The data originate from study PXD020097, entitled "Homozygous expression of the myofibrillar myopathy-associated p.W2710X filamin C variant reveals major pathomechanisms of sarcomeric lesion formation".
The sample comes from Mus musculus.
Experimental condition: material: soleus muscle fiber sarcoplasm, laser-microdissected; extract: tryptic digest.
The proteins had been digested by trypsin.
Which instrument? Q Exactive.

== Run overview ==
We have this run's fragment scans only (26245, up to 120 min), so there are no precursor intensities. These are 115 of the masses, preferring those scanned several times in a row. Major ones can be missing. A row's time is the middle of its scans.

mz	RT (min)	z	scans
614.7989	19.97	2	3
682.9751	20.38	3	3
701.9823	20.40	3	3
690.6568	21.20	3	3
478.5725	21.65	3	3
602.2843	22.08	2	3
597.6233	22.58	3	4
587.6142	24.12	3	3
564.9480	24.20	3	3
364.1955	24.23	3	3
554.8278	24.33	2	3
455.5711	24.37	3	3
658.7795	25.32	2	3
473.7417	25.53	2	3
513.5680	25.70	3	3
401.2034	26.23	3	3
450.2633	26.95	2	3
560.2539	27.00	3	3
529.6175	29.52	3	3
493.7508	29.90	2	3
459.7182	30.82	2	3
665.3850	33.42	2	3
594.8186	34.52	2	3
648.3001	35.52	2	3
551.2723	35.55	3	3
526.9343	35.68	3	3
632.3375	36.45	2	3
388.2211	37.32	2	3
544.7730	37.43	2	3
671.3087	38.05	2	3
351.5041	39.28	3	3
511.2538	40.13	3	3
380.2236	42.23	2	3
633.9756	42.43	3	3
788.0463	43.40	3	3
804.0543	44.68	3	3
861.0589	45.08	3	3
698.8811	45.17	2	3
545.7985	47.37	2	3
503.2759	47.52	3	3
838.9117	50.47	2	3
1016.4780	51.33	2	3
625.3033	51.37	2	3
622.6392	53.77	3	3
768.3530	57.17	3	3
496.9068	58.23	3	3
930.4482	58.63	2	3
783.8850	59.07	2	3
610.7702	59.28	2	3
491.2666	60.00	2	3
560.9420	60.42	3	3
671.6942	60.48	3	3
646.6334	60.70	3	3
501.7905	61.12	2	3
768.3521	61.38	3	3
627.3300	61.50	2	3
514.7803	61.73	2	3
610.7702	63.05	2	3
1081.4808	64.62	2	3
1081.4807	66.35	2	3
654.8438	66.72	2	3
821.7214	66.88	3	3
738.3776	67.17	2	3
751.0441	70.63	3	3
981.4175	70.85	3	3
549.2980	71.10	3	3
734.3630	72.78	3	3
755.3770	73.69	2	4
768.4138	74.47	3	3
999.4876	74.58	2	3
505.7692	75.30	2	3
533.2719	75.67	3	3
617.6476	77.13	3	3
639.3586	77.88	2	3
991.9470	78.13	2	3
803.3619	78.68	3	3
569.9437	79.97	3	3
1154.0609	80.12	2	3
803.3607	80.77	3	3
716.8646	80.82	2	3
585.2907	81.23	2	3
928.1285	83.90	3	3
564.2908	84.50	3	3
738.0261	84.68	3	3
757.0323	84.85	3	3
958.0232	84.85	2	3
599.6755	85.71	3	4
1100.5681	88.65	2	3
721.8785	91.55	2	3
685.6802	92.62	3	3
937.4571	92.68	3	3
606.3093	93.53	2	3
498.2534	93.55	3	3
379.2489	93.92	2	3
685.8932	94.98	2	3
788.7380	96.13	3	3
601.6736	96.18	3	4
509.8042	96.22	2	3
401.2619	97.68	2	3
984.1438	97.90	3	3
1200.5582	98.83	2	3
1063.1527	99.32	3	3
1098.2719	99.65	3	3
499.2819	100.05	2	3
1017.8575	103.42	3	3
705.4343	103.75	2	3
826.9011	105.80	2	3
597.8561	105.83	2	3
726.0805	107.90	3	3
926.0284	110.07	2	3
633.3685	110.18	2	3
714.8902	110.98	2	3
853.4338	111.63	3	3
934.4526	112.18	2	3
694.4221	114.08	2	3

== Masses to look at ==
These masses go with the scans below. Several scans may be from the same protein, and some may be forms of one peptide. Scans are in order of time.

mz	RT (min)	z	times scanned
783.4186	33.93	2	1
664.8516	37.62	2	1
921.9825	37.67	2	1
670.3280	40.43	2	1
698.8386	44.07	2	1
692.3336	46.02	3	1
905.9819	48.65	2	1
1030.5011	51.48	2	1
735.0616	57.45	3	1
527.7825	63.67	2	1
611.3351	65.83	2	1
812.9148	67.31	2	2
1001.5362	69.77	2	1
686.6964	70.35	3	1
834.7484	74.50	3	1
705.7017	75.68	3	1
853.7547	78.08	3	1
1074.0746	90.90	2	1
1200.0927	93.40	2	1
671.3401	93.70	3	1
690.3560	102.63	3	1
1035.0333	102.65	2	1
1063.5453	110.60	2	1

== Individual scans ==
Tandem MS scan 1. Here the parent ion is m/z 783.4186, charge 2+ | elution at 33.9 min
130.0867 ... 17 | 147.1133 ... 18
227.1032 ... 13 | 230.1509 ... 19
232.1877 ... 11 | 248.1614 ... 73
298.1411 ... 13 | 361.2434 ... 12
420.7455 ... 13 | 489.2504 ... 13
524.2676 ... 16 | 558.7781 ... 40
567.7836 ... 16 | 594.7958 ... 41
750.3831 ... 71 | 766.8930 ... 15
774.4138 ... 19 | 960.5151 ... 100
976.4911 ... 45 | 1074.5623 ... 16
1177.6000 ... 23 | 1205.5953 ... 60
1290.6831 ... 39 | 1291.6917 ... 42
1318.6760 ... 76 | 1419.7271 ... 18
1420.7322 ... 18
Peak annotations: 130.0867 y1-NH3; 147.1133 y1; 227.1032 int PE; 230.1509 y2-H2O; 248.1614 y2; 298.1411 int PEA; 361.2434 y3; 524.2676 b10²⁺; 558.7781 b11-H2O²⁺; 567.7836 b11²⁺; 594.7958 b12-NH3²⁺; 750.3831 b7; 774.4138 parent-H2O²⁺; 976.4911 b9; 1177.6000 a12; 1205.5953 b12; 1290.6831 a13; 1291.6917 a13 13C; 1318.6760 b13; 1419.7271 b14; 1420.7322 b14 13C
Top hit: [Carbamidomethyl]-RPGPPSTPEASAITK - uncertain, 40%
From: Titin (Ttn, A2ASS6), if the peptide is right

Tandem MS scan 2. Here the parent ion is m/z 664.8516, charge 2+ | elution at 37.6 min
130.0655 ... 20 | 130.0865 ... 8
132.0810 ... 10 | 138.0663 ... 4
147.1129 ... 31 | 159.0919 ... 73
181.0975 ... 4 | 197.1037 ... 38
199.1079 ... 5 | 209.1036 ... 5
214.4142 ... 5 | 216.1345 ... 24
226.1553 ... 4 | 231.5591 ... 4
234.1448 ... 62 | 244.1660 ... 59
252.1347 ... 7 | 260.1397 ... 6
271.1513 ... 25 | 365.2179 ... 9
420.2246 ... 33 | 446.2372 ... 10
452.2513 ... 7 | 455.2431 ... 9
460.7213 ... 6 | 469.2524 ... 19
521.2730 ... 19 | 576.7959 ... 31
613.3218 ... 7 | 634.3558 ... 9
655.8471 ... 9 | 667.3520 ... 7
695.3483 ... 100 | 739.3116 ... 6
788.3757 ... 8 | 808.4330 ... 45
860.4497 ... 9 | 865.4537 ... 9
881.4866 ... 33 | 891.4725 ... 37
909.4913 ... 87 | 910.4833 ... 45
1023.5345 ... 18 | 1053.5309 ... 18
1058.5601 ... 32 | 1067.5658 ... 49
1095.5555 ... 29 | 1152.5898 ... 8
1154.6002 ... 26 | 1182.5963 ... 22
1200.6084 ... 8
Peak annotations: 130.0865 y1-NH3; 147.1129 y1; 159.0919 imm. W; 181.0975 int PT-H2O; 199.1079 int PT; 216.1345 y2-H2O; 234.1448 y2; 271.1513 b2; 420.2246 y3; 446.2372 b8-H2O²⁺; 455.2431 b8²⁺; 469.2524 b4; 521.2730 y4; 634.3558 y5; 655.8471 parent-H2O²⁺; 667.3520 a6; 695.3483 b6; 808.4330 b7; 860.4497 y7; 891.4725 b8-H2O; 1058.5601 y9; 1067.5658 a9; 1095.5555 b9; 1154.6002 a10; 1182.5963 b10
Top hit: [Carbamidomethyl]-GRPTPEITWSK - favoured, 65%
From: Titin (Ttn, A2ASS6), if the peptide is right

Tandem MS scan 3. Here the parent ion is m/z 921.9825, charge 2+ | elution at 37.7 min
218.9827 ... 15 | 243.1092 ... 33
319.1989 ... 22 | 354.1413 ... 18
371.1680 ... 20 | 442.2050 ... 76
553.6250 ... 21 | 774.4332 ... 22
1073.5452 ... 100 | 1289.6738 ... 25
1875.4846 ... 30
Peak annotations: 243.1092 b2; 319.1989 y3; 354.1413 b4-NH3; 371.1680 b4; 442.2050 b5; 774.4332 y8; 1073.5452 y11
Top hit: [Carbamidomethyl]-NAAGAISKPSDSTGPITAK - uncertain, 40%
From: Titin (Ttn, A2ASS6), if the peptide is right

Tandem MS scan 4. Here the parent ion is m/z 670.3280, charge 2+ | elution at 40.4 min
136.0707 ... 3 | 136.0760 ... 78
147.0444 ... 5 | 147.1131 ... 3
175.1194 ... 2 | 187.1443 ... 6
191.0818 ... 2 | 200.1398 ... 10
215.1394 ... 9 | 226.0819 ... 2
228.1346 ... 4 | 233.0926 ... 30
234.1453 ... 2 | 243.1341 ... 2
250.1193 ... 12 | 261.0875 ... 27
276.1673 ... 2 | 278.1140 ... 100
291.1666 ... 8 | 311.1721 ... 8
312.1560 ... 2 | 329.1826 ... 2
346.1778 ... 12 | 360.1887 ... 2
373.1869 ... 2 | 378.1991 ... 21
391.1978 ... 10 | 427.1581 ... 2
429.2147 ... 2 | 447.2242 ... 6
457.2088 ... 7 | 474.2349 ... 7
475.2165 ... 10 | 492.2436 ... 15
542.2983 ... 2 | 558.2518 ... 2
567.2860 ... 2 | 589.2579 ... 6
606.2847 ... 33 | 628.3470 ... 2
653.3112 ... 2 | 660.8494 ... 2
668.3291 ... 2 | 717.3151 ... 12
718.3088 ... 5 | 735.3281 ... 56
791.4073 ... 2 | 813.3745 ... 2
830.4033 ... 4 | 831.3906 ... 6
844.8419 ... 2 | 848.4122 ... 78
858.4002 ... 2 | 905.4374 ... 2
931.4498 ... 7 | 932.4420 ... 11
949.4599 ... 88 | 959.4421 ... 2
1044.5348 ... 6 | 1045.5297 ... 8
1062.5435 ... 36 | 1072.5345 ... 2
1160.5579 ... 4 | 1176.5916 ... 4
Peak annotations: 136.0760 imm. Y; 147.1131 y1; 187.1443 int LT-CO; 200.1398 int NL-CO; 215.1394 int LT; 228.1346 int NL; 234.1453 y2; 243.1341 int LE; 250.1193 a2; 261.0875 b2-NH3; 278.1140 b2; 291.1666 y3; 311.1721 int NLT-H2O; 329.1826 int NLT; 360.1887 y4-H2O; 373.1869 b3-H2O; 378.1991 y4; 391.1978 b3; 474.2349 b4-H2O; 475.2165 b4-NH3; 492.2436 b4; 589.2579 y6-NH3; 606.2847 y6; 717.3151 y7-H2O; 735.3281 y7; 830.4033 b7-H2O; 831.3906 b7-NH3; 848.4122 b7; 931.4498 y9-H2O; 932.4420 y9-NH3; 949.4599 y9; 1044.5348 y10-H2O; 1045.5297 y10-H2O 13C; 1062.5435 y10; 1176.5916 y11
Top hit: YNLTLENNSGSK - secure, 99%
From: Titin (Ttn, A2ASS6)

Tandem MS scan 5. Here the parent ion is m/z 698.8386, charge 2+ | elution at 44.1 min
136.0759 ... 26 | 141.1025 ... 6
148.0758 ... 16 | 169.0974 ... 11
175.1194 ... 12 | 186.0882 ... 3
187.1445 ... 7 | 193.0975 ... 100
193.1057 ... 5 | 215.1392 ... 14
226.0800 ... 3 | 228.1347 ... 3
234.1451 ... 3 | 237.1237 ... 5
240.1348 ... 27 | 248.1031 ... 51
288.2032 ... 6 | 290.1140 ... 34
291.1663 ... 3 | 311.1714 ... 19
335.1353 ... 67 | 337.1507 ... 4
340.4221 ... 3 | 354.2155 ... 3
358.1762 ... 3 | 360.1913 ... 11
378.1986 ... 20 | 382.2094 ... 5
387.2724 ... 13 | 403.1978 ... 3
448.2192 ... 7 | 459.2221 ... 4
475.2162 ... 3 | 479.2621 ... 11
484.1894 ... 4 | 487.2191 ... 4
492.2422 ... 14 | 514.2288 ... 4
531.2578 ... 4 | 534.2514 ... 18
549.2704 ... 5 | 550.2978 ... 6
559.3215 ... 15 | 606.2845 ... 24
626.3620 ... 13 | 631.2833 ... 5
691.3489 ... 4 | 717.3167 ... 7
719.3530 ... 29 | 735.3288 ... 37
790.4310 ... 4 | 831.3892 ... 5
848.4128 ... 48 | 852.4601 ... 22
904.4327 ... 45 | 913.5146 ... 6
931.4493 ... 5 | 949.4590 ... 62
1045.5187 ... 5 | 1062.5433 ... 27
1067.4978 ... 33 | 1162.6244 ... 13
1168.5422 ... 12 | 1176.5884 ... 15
Relative to scan 4, this peptide measures about 57.02 Da heavier. The peaks in common include that scan's y2, y3, y4, y6, y7, y9, y10 and y11. Moved by the same mass: that scan's b2 to 335.1353, b3 to 448.2192, b4 to 549.2704.
Peak annotations: 136.0759 imm. Y; 187.1445 int LT-CO; 193.0975 a1; 215.1392 int LT; 228.1347 int NL; 234.1451 y2; 291.1663 y3; 335.1353 b2; 360.1913 y4-H2O; 378.1986 y4; 448.2192 b3; 475.2162 y5-NH3; 492.2422 y5; 531.2578 b4-H2O; 549.2704 b4; 606.2845 y6; 717.3167 y7-H2O; 735.3288 y7; 831.3892 y8-NH3; 848.4128 y8; 931.4493 y9-H2O; 949.4590 y9; 1045.5187 y10-NH3; 1062.5433 y10; 1176.5884 y11
Top hit: [Carbamidomethyl]-YNLTLENNSGSK - probable, 90%
From: Titin (Ttn, A2ASS6)

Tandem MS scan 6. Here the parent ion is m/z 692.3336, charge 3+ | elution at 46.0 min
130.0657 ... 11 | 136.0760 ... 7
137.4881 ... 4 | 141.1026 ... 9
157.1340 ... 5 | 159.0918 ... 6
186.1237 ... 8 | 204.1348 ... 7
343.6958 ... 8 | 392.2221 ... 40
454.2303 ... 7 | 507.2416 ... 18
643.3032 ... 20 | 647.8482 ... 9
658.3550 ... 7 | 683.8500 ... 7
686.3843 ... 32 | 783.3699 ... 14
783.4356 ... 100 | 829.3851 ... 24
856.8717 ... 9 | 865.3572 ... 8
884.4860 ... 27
Peak annotations: 159.0918 imm. W; 186.1237 b1; 204.1348 y2; 343.6958 y7²⁺; 392.2221 y8²⁺; 507.2416 b9-H2O²⁺; 643.3032 b6; 686.3843 y7; 783.4356 y8; 829.3851 b7; 884.4860 y9
Top hit: [Carbamidomethyl]-KAAADEWTTC[Carbamidomethyl]TPPSGLQGK - outside chance, 35%
From: Titin (Ttn, A2ASS6), if the peptide is right

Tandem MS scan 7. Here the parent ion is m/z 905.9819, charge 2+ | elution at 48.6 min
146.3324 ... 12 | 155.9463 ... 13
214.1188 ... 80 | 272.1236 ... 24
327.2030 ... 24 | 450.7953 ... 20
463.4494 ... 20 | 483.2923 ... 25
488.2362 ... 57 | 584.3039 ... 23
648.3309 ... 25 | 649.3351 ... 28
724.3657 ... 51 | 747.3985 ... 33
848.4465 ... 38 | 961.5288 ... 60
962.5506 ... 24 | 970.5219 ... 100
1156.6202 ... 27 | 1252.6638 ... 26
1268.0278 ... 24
Peak annotations: 214.1188 b2; 272.1236 int EAA; 327.2030 b3; 483.2923 int PGTVK; 488.2362 y4; 584.3039 b6; 724.3657 b8-H2O; 970.5219 y9; 1156.6202 y11
Top hit: [Carbamidomethyl]-VGLGEAASVPGTVKPEDK - uncertain, 40%
From: Titin (Ttn, A2ASS6), if the peptide is right

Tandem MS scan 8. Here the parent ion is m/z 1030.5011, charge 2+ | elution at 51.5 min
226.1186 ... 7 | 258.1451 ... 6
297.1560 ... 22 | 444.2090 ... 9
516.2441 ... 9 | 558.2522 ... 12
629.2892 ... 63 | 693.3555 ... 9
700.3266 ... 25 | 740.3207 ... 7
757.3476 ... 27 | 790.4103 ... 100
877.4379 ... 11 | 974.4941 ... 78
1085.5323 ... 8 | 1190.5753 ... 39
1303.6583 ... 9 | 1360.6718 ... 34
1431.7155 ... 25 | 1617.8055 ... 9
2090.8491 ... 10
Peak annotations: 226.1186 b2-H2O; 258.1451 y2-NH3; 297.1560 b3-H2O; 444.2090 b4; 516.2441 int PPSAY; 558.2522 b5; 629.2892 b6; 693.3555 y6; 700.3266 b7; 740.3207 b8-NH3; 757.3476 b8; 790.4103 y7; 877.4379 y8; 974.4941 y9; 1085.5323 y10-H2O; 1190.5753 y11; 1303.6583 y12; 1360.6718 y13; 1431.7155 y14
Top hit: [Carbamidomethyl]-VSAENAAGLSEPSPPSAYQK - favoured, 75%
From: Titin (Ttn, A2ASS6), if the peptide is right

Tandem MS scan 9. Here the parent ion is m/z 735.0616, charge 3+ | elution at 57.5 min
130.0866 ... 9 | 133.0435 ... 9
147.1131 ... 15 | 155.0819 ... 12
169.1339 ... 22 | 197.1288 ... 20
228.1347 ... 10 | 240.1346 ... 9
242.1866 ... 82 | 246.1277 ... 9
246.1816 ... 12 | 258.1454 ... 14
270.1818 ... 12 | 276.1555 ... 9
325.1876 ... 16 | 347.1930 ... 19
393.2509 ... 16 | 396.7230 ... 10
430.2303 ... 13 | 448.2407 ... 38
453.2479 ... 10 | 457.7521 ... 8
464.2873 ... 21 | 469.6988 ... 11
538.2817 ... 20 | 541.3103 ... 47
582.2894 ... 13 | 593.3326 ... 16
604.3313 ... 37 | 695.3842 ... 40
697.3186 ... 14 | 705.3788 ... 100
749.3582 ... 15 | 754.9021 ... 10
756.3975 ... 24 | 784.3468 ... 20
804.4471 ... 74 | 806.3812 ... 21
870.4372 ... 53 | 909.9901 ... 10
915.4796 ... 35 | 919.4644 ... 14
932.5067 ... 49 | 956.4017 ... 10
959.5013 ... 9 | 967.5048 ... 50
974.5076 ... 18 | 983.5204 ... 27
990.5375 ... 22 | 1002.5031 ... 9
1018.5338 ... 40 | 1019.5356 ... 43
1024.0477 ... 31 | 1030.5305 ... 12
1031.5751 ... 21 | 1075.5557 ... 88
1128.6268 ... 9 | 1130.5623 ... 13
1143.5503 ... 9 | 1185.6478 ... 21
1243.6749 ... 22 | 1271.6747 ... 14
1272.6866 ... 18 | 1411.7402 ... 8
Peak annotations: 130.0866 y1-NH3; 147.1131 y1; 155.0819 int PG; 169.1339 int PV-CO; 197.1288 int PV; 228.1347 int VQ; 242.1866 a2; 258.1454 y2-H2O; 270.1818 b2; 276.1555 y2; 325.1876 int PVQ; 347.1930 y3; 396.7230 b7²⁺; 430.2303 y4-H2O; 448.2407 y4; 457.7521 y9-H2O²⁺; 538.2817 b10²⁺; 541.3103 b4; 593.3326 y12²⁺; 604.3313 y6; 695.3842 b6; 705.3788 y7; 754.9021 y15²⁺; 804.4471 y8; 909.9901 y18²⁺; 915.4796 y9-NH3; 932.5067 y9; 967.5048 y19²⁺; 990.5375 a9; 1018.5338 b9; 1019.5356 b9 13C; 1024.0477 y20²⁺; 1031.5751 y10; 1075.5557 b10; 1128.6268 y11; 1185.6478 y12; 1243.6749 a12; 1271.6747 b12; 1272.6866 b12 13C; 1411.7402 y14
Top hit: [Carbamidomethyl]-VLDRPGPPEGPVQVTGVTAEK - probable, 85%
From: Titin (Ttn, A2ASS6)

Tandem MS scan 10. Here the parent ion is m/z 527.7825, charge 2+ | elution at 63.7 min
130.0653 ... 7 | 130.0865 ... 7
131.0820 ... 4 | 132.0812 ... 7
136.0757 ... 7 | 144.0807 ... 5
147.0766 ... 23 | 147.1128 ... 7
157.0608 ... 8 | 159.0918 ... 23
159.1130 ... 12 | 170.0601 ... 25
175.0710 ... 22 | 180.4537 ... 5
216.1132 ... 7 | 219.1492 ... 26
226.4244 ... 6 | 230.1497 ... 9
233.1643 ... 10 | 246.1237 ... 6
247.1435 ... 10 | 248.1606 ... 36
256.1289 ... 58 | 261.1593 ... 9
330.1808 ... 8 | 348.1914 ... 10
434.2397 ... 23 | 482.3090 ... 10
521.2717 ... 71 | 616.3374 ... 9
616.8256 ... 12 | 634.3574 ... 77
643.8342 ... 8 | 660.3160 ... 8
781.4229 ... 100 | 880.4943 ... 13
Peak annotations: 130.0865 y1-NH3; 147.0766 a2; 147.1128 y1; 157.0608 b2-H2O; 159.0918 imm. W; 175.0710 b2; 219.1492 int VF-CO; 230.1497 y2-H2O; 233.1643 int FL-CO; 247.1435 int VF; 248.1606 y2; 256.1289 b3-H2O; 261.1593 int FL; 330.1808 int FLS-H2O; 348.1914 int FLS; 434.2397 y3; 521.2717 y4; 634.3574 y5; 781.4229 y6; 880.4943 y7
Top hit: SSVFLSWTK - secure, 99%
From: Titin (Ttn, A2ASS6)

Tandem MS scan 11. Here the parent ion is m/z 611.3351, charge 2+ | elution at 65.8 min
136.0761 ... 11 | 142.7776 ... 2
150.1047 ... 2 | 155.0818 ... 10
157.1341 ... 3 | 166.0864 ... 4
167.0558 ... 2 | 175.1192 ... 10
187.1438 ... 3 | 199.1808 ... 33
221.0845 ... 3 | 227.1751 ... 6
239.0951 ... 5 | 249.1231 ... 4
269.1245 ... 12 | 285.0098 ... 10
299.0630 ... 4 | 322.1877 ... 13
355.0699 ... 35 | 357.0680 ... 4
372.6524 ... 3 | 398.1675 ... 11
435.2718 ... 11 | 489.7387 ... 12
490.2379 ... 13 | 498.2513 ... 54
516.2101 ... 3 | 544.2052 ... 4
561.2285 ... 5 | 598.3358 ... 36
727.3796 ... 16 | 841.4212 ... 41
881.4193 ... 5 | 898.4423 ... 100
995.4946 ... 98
Peak annotations: 136.0761 imm. Y; 155.0818 int PG; 175.1192 y1; 199.1808 a2; 227.1751 b2; 269.1245 int PGN; 322.1877 y2; 398.1675 int PGNE; 435.2718 y3; 489.7387 y8-NH3²⁺; 490.2379 y8-NH3²⁺ 13C; 498.2513 y8²⁺; 561.2285 int PGNEY; 598.3358 y4; 727.3796 y5; 841.4212 y6; 881.4193 y7-NH3; 898.4423 y7; 995.4946 y8
Top hit: LLPGNEYIFR - secure, 99%
From: Titin (Ttn, A2ASS6)

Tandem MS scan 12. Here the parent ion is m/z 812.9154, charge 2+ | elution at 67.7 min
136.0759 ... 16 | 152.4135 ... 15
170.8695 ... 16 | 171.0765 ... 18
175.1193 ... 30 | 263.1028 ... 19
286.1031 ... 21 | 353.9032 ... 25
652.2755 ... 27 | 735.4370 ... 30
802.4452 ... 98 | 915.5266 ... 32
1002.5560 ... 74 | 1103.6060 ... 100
Peak annotations: 171.0765 b2-H2O; 175.1193 y1; 263.1028 int DF; 286.1031 b3-H2O; 802.4452 y7; 915.5266 y8; 1002.5560 y9; 1103.6060 y10
Top hit: STDFATSLSVK[Formyl]DAVR - outside chance, 35%
From: Titin (Ttn, A2ASS6), if the peptide is right

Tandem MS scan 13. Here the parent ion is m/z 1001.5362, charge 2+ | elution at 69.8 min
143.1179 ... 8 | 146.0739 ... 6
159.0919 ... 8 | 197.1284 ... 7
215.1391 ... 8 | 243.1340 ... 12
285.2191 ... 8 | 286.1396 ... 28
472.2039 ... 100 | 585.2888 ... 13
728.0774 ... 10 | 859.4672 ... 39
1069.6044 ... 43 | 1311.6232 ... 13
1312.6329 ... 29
Peak annotations: 143.1179 a1; 159.0919 imm. W; 286.1396 b2; 472.2039 b4; 585.2888 b5; 859.4672 y7; 1069.6044 y9
Top hit: [Carbamidomethyl]-IDADIYGKPIPTTQWVK - uncertain, 40%
From: Titin (Ttn, A2ASS6), if the peptide is right

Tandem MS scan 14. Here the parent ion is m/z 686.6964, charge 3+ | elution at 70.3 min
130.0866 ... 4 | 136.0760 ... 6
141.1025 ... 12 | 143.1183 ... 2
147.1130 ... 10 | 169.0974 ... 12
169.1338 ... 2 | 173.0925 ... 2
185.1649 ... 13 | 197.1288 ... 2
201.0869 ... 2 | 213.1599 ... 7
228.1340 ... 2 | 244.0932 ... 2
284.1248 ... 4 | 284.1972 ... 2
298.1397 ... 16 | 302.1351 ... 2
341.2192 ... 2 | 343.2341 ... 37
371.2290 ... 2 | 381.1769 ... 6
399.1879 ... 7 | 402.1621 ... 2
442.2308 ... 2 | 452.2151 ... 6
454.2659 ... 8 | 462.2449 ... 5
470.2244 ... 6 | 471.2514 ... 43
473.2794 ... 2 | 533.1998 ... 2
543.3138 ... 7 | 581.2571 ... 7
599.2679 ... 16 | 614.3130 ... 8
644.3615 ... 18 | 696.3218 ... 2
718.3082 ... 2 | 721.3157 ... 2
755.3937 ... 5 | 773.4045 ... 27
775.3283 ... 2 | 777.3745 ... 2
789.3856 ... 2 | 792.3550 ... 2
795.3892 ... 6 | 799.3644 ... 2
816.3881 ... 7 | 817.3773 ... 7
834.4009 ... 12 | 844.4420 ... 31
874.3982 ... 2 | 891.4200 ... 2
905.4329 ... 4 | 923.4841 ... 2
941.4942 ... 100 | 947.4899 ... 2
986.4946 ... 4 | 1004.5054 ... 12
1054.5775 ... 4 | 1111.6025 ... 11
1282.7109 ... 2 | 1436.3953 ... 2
Peak annotations: 130.0866 y1-NH3; 136.0760 imm. Y; 141.1025 int PA-CO; 147.1130 y1; 169.0974 int PA; 169.1338 int PV-CO; 173.0925 int TA; 185.1649 a2; 197.1288 int PV; 201.0869 int AE; 213.1599 b2; 228.1340 int GIG; 244.0932 int NE; 284.1248 int AET-H2O; 284.1972 b3; 298.1397 int PAE; 302.1351 int AET; 341.2192 int GIGL; 343.2341 y3; 371.2290 b4; 399.1879 int PAET; 402.1621 int ASNE; 454.2659 y4-H2O; 462.2449 y9-H2O²⁺; 470.2244 int PAETA; 471.2514 y9²⁺; 543.3138 y5; 599.2679 int PAETAE; 614.3130 b6; 644.3615 y6; 755.3937 y7-H2O; 773.4045 y7; 777.3745 b7; 816.3881 b8-H2O; 817.3773 b8-NH3; 834.4009 b8; 844.4420 y8; 923.4841 y9-H2O; 941.4942 y9; 947.4899 b9; 986.4946 b10-H2O; 1004.5054 b10; 1054.5775 y10; 1111.6025 y11
Top hit: VLASNEYGIGLPAETAEPVK - secure, 99%
From: Titin (Ttn, A2ASS6)

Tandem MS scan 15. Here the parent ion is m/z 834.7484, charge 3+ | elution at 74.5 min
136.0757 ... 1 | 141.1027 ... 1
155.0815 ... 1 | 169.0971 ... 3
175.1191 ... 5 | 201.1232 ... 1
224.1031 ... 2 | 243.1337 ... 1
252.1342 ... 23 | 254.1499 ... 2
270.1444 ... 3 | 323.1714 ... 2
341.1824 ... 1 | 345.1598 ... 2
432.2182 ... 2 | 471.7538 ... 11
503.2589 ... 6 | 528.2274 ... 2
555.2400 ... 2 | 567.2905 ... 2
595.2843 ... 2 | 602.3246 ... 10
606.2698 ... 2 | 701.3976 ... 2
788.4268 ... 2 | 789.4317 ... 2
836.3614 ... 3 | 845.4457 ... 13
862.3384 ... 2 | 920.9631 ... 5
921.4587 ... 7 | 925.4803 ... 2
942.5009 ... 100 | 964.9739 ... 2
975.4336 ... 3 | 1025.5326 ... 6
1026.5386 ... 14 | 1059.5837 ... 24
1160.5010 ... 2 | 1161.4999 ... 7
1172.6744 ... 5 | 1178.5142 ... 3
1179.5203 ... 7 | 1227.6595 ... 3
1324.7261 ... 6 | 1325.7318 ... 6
Peak annotations: 141.1027 int PA-CO; 155.0815 int PG; 169.0971 int PA; 175.1191 y1; 252.1342 y4²⁺; 270.1444 int PAT; 341.1824 int PGSV; 345.1598 b3; 432.2182 y3; 471.7538 y9²⁺; 503.2589 y4; 602.3246 y5; 606.2698 b5; 701.3976 y6; 788.4268 y7; 836.3614 b7; 845.4457 y8; 925.4803 y9-NH3; 942.5009 y9; 975.4336 b9-NH3; 1160.5010 b11-H2O; 1161.4999 b11-NH3; 1178.5142 b11; 1227.6595 y12; 1324.7261 y13; 1325.7318 y13 13C
Top hit: IC[Carbamidomethyl]AFNTEGVGEPATIPGSVVAQER - secure, 99%
From: Titin (Ttn, A2ASS6)

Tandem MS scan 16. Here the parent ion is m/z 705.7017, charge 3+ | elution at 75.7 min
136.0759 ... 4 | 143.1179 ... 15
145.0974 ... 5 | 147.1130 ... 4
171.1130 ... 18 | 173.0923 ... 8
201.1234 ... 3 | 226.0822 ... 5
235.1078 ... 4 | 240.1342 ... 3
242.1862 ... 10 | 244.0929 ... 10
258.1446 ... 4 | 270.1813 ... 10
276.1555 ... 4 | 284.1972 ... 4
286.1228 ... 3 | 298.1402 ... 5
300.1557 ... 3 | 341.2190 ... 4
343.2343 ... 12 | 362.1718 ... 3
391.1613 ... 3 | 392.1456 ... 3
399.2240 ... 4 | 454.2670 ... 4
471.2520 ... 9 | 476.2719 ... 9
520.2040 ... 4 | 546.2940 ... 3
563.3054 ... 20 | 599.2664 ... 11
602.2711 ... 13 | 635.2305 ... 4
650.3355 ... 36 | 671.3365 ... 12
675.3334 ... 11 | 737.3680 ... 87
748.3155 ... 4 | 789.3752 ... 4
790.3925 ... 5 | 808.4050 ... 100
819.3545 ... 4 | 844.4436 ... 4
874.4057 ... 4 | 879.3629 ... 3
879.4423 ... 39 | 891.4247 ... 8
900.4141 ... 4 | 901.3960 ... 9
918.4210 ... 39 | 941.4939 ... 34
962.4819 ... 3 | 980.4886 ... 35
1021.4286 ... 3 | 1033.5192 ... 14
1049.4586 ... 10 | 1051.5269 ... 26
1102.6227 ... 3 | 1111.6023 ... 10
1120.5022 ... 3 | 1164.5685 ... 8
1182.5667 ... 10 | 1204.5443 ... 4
Peak annotations: 136.0759 imm. Y; 147.1130 y1; 242.1862 a2; 270.1813 b2; 284.1972 int IGL; 298.1402 int PAE; 341.2190 b3; 343.2343 y3; 454.2670 y4-H2O; 471.2520 y9²⁺; 599.2664 int PAETAE; 671.3365 b6; 844.4436 y8; 879.4423 y17-NH3²⁺; 891.4247 b8; 941.4939 y9; 1111.6023 y11
Top hit: [Carbamidomethyl]-VLASNEYGIGLPAETAEPVK - uncertain, 40%
From: Titin (Ttn, A2ASS6), if the peptide is right

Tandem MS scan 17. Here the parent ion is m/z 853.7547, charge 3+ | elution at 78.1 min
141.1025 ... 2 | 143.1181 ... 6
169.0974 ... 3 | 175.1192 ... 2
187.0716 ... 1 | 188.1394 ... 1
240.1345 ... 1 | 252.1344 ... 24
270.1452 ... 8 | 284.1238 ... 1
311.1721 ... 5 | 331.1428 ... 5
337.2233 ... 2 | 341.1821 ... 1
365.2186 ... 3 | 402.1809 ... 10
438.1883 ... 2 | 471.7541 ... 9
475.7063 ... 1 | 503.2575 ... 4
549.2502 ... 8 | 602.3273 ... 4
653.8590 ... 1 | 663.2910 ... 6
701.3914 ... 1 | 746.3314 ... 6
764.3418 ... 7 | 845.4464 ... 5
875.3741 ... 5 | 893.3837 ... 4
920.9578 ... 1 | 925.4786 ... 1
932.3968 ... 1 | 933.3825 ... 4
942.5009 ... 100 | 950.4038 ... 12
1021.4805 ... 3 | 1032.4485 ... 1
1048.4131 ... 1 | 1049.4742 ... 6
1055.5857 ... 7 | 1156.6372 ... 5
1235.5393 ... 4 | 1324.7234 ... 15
Against scan 15, this peptide measures about 57.02 Da heavier. Shared peaks include that scan's y4, y4²⁺, y5, y6, y8, y9, y9²⁺ and y13. Shifted by that mass: scan 15's b3 to 402.1809, b5 to 663.2910, b7 to 893.3837, b11 to 1235.5393.
Peak annotations: 141.1025 int PA-CO; 143.1181 a1; 169.0974 int PA; 175.1192 y1; 187.0716 int EG; 252.1344 y4²⁺; 270.1452 int PAT; 284.1238 int GEP; 331.1428 b2; 341.1821 int PGSV; 402.1809 b3; 471.7541 y9²⁺; 503.2575 y4; 549.2502 b4; 602.3273 y5; 653.8590 y13-H2O²⁺; 663.2910 b5; 701.3914 y6; 746.3314 b6-H2O; 764.3418 b6; 845.4464 y8; 875.3741 b7-H2O; 893.3837 b7; 925.4786 y9-NH3; 932.3968 b8-H2O; 933.3825 b8-NH3; 942.5009 y9; 950.4038 b8; 1021.4805 a9; 1032.4485 b9-NH3; 1049.4742 b9; 1055.5857 y10; 1156.6372 y11; 1235.5393 b11; 1324.7234 y13
Top hit: [Carbamidomethyl]-IC[Carbamidomethyl]AFNTEGVGEPATIPGSVVAQER - probable, 85%
From: Titin (Ttn, A2ASS6)

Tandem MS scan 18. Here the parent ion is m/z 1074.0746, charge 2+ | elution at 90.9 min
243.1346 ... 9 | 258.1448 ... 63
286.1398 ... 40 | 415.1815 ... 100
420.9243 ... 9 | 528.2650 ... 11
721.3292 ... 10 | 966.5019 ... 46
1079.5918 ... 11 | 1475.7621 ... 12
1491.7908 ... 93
Peak annotations: 243.1346 int IE; 258.1448 a2; 286.1398 b2; 415.1815 b3; 528.2650 b4; 721.3292 int PFNTFN; 966.5019 y8; 1079.5918 y9; 1491.7908 y13
Top hit: [Carbamidomethyl]-DIEIKPSVELPFNTFNVK - uncertain, 40%
From: Titin (Ttn, A2ASS6), if the peptide is right

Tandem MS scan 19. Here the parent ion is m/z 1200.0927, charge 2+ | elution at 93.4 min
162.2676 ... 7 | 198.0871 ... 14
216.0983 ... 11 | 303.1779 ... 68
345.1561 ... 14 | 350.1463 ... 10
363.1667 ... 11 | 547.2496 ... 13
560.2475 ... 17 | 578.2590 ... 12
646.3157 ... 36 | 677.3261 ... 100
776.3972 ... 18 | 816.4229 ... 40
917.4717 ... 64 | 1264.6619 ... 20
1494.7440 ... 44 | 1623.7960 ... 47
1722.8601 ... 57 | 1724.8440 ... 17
Peak annotations: 198.0871 b2-H2O; 216.0983 b2; 303.1779 y2; 345.1561 b3-H2O; 363.1667 b3; 547.2496 y4; 560.2475 b5-H2O; 578.2590 b5; 646.3157 y5; 677.3261 b6; 776.3972 b7; 816.4229 y7; 917.4717 y8; 1264.6619 y11; 1494.7440 y13; 1623.7960 y14; 1722.8601 y15
Top hit: [Carbamidomethyl]-ASFTNVVETEFTVTGLVEDQR - favoured, 75%
From: Titin (Ttn, A2ASS6), if the peptide is right

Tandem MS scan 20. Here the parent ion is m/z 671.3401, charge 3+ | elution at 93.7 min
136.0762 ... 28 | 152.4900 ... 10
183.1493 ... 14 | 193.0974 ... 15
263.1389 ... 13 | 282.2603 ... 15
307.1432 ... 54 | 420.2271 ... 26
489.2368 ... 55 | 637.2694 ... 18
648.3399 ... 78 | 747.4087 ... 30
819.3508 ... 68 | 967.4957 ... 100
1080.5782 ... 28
Peak annotations: 136.0762 imm. Y; 183.1493 a2; 263.1389 int YV; 307.1432 y2; 420.2271 y3; 489.2368 b4; 648.3399 y5; 747.4087 y6; 819.3508 b8; 967.4957 y8; 1080.5782 y9
Top hit: PIYDGGSEILGYVVEIC[Carbamidomethyl]K - probable, 90%
From: Titin (Ttn, A2ASS6)

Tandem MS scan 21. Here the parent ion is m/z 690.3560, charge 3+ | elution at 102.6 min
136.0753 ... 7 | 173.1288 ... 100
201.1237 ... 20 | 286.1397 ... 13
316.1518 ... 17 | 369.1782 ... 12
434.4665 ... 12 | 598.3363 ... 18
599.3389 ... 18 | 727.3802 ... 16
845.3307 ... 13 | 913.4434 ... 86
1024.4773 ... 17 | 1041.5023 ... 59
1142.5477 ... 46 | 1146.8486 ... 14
Peak annotations: 136.0753 imm. Y; 173.1288 a2; 201.1237 b2; 286.1397 int DAV; 316.1518 b3; 369.1782 b4-H2O; 598.3363 y4; 599.3389 b6; 727.3802 y5; 913.4434 y7; 1024.4773 y8-NH3; 1041.5023 y8; 1142.5477 y9
Top hit: SLDAVITNLTQGEEYLFR - probable, 90%
From: Titin (Ttn, A2ASS6)

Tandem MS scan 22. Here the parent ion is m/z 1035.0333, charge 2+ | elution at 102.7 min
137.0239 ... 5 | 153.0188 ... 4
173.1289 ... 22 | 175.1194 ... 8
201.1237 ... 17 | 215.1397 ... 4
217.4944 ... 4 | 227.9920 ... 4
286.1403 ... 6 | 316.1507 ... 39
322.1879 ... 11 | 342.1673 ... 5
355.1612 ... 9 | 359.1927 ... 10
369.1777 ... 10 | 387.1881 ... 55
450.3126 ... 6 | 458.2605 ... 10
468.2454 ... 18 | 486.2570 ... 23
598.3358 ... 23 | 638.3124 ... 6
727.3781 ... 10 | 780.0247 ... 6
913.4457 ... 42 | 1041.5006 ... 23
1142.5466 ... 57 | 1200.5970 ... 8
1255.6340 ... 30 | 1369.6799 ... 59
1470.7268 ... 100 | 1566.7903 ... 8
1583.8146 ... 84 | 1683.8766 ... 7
Same neutral mass as scan 21, at another charge and at about the same time. The peaks in common include scan 21's b2, b3, y4, y5, y7, y8 and y9.
Peak annotations: 173.1289 a2; 175.1194 y1; 201.1237 b2; 215.1397 int IT; 286.1403 int DAV; 316.1507 b3; 322.1879 y2; 359.1927 a4; 369.1777 b4-H2O; 387.1881 b4; 458.2605 a5; 468.2454 b5-H2O; 486.2570 b5; 598.3358 y4; 727.3781 y5; 913.4457 y7; 1041.5006 y8; 1142.5466 y9; 1255.6340 y10; 1369.6799 y11; 1470.7268 y12; 1566.7903 y13-NH3; 1583.8146 y13
Top hit: SLDAVITNLTQGEEYLFR - secure, 99%
From: Titin (Ttn, A2ASS6)

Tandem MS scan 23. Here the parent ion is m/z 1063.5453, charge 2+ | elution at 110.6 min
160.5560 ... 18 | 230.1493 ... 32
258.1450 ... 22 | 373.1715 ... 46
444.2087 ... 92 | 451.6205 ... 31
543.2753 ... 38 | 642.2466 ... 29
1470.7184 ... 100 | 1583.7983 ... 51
Peak annotations: 230.1493 a2; 258.1450 b2; 373.1715 b3; 444.2087 b4; 543.2753 b5; 1470.7184 y12; 1583.7983 y13
Top hit: [Carbamidomethyl]-SLDAVITNLTQGEEYLFR - uncertain, 40%
From: Titin (Ttn, A2ASS6), if the peptide is right

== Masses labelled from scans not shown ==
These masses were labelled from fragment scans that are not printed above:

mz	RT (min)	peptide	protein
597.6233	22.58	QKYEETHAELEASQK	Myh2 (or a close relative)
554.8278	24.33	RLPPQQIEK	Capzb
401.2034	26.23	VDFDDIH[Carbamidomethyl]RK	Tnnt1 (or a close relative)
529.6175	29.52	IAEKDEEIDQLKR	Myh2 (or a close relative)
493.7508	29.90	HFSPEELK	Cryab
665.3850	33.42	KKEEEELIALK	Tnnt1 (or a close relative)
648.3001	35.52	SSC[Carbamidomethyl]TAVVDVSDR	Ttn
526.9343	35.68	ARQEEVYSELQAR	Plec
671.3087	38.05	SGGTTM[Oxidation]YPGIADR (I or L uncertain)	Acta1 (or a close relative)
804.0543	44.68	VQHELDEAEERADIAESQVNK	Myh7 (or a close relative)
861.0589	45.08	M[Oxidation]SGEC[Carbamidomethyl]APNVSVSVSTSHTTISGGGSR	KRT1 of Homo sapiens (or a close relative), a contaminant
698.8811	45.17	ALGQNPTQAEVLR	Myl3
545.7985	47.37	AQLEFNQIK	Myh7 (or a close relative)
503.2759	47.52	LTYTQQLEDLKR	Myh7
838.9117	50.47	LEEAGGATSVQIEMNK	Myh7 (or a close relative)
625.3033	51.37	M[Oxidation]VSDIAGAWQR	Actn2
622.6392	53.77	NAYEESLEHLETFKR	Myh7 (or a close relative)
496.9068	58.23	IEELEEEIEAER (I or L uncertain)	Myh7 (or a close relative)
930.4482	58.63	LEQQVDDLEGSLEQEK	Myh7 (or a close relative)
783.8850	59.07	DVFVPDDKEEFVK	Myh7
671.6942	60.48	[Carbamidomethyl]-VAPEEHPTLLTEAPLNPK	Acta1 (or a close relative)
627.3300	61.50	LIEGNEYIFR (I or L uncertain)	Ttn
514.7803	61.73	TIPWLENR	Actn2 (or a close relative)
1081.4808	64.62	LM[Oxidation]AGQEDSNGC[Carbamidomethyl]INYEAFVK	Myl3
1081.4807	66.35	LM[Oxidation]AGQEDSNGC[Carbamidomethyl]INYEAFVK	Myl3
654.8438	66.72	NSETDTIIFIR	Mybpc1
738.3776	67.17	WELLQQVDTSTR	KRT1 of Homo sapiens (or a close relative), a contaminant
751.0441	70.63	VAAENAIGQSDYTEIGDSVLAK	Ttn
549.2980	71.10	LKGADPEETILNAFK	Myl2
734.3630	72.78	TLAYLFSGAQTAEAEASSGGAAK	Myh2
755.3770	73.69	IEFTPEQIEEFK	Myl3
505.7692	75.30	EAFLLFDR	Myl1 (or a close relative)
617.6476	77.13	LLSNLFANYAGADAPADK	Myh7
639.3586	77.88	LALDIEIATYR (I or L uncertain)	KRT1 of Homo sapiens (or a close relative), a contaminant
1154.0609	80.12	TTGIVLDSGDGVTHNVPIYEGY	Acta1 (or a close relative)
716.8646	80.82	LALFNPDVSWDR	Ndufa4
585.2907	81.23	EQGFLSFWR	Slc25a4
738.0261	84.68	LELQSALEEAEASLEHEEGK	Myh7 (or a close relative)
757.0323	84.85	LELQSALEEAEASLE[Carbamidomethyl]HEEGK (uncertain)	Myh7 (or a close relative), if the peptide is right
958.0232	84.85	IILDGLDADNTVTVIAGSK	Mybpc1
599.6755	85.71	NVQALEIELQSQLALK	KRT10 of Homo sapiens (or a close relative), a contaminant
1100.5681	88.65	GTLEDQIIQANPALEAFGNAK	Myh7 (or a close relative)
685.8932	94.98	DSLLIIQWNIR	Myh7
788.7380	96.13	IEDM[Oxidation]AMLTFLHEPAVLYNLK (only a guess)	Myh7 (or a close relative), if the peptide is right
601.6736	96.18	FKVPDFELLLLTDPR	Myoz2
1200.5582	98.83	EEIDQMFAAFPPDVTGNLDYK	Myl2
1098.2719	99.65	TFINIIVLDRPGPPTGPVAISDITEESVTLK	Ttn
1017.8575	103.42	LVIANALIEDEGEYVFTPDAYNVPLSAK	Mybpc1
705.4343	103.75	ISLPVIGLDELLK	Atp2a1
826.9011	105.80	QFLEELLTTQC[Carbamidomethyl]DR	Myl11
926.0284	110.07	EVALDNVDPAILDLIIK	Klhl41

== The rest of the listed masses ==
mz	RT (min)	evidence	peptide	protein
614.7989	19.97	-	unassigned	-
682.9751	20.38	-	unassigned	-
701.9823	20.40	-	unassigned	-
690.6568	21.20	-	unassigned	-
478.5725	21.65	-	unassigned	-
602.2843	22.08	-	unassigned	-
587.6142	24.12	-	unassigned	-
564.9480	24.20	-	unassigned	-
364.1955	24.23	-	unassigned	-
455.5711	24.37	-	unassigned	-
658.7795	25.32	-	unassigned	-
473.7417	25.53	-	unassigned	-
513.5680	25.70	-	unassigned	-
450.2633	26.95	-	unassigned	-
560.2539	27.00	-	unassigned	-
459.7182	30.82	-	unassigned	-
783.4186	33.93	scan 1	[Carbamidomethyl]-RPGPPSTPEASAITK (only a guess)	Ttn, if the peptide is right
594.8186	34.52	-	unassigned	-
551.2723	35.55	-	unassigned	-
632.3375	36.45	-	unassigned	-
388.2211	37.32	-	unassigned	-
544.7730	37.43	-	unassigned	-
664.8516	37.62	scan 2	[Carbamidomethyl]-GRPTPEITWSK (uncertain)	Ttn, if the peptide is right
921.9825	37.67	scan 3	[Carbamidomethyl]-NAAGAISKPSDSTGPITAK (only a guess)	Ttn, if the peptide is right
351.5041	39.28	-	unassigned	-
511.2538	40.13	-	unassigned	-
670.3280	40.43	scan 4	YNLTLENNSGSK	Ttn
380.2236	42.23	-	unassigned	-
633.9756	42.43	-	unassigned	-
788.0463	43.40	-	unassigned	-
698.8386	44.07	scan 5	[Carbamidomethyl]-YNLTLENNSGSK	Ttn
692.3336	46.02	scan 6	[Carbamidomethyl]-KAAADEWTTC[Carbamidomethyl]TPPSGLQGK (only a guess)	Ttn, if the peptide is right
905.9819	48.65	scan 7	[Carbamidomethyl]-VGLGEAASVPGTVKPEDK (only a guess)	Ttn, if the peptide is right
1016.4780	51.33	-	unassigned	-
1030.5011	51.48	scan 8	[Carbamidomethyl]-VSAENAAGLSEPSPPSAYQK (uncertain)	Ttn, if the peptide is right
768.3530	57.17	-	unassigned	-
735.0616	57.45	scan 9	[Carbamidomethyl]-VLDRPGPPEGPVQVTGVTAEK	Ttn
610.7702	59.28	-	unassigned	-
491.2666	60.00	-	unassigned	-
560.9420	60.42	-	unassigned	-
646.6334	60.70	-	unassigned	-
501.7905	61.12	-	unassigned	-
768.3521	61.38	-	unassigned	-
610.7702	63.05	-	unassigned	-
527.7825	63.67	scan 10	SSVFLSWTK	Ttn
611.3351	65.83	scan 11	LLPGNEYIFR	Ttn
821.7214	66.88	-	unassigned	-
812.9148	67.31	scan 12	STDFATSLSVK[Formyl]DAVR (only a guess)	Ttn, if the peptide is right
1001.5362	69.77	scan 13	[Carbamidomethyl]-IDADIYGKPIPTTQWVK (only a guess)	Ttn, if the peptide is right
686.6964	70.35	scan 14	VLASNEYGIGLPAETAEPVK	Ttn
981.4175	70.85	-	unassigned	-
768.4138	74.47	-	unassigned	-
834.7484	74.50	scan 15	IC[Carbamidomethyl]AFNTEGVGEPATIPGSVVAQER	Ttn
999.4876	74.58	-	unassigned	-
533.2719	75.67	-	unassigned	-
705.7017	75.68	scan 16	[Carbamidomethyl]-VLASNEYGIGLPAETAEPVK (only a guess)	Ttn, if the peptide is right
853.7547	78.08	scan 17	[Carbamidomethyl]-IC[Carbamidomethyl]AFNTEGVGEPATIPGSVVAQER	Ttn
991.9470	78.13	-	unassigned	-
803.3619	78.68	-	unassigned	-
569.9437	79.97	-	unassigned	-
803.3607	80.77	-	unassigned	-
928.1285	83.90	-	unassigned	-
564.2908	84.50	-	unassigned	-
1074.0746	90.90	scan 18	[Carbamidomethyl]-DIEIKPSVELPFNTFNVK (only a guess)	Ttn, if the peptide is right
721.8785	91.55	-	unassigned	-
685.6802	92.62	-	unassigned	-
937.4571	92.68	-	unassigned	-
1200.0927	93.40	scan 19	[Carbamidomethyl]-ASFTNVVETEFTVTGLVEDQR (uncertain)	Ttn, if the peptide is right
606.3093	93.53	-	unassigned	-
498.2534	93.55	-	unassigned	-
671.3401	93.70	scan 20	PIYDGGSEILGYVVEIC[Carbamidomethyl]K	Ttn
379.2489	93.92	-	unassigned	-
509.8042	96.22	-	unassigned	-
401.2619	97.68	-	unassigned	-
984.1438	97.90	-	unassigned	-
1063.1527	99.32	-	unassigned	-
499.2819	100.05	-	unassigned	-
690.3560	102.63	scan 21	SLDAVITNLTQGEEYLFR	Ttn
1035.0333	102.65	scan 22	SLDAVITNLTQGEEYLFR	Ttn
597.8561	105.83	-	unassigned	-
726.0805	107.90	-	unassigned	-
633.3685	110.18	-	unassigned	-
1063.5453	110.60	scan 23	[Carbamidomethyl]-SLDAVITNLTQGEEYLFR (only a guess)	Ttn, if the peptide is right
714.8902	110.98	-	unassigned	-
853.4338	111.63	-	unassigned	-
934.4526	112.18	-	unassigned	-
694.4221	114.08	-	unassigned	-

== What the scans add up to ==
- Scans 4, 5, 9, 10, 11, 14, 15, 17, 20, 21 and 22: 8 peptides of Titin (Ttn, A2ASS6). These scans cover residues 24641-24649, 24974-24991, 25504-25524, 25732-25749, 26655-26664, 26867-26890, 26965-26976 and 27061-27080 of its 35213 residues. Scans 1, 2, 3, 6, 7, 8, 12, 13, 16, 18, 19 and 23 may belong here too.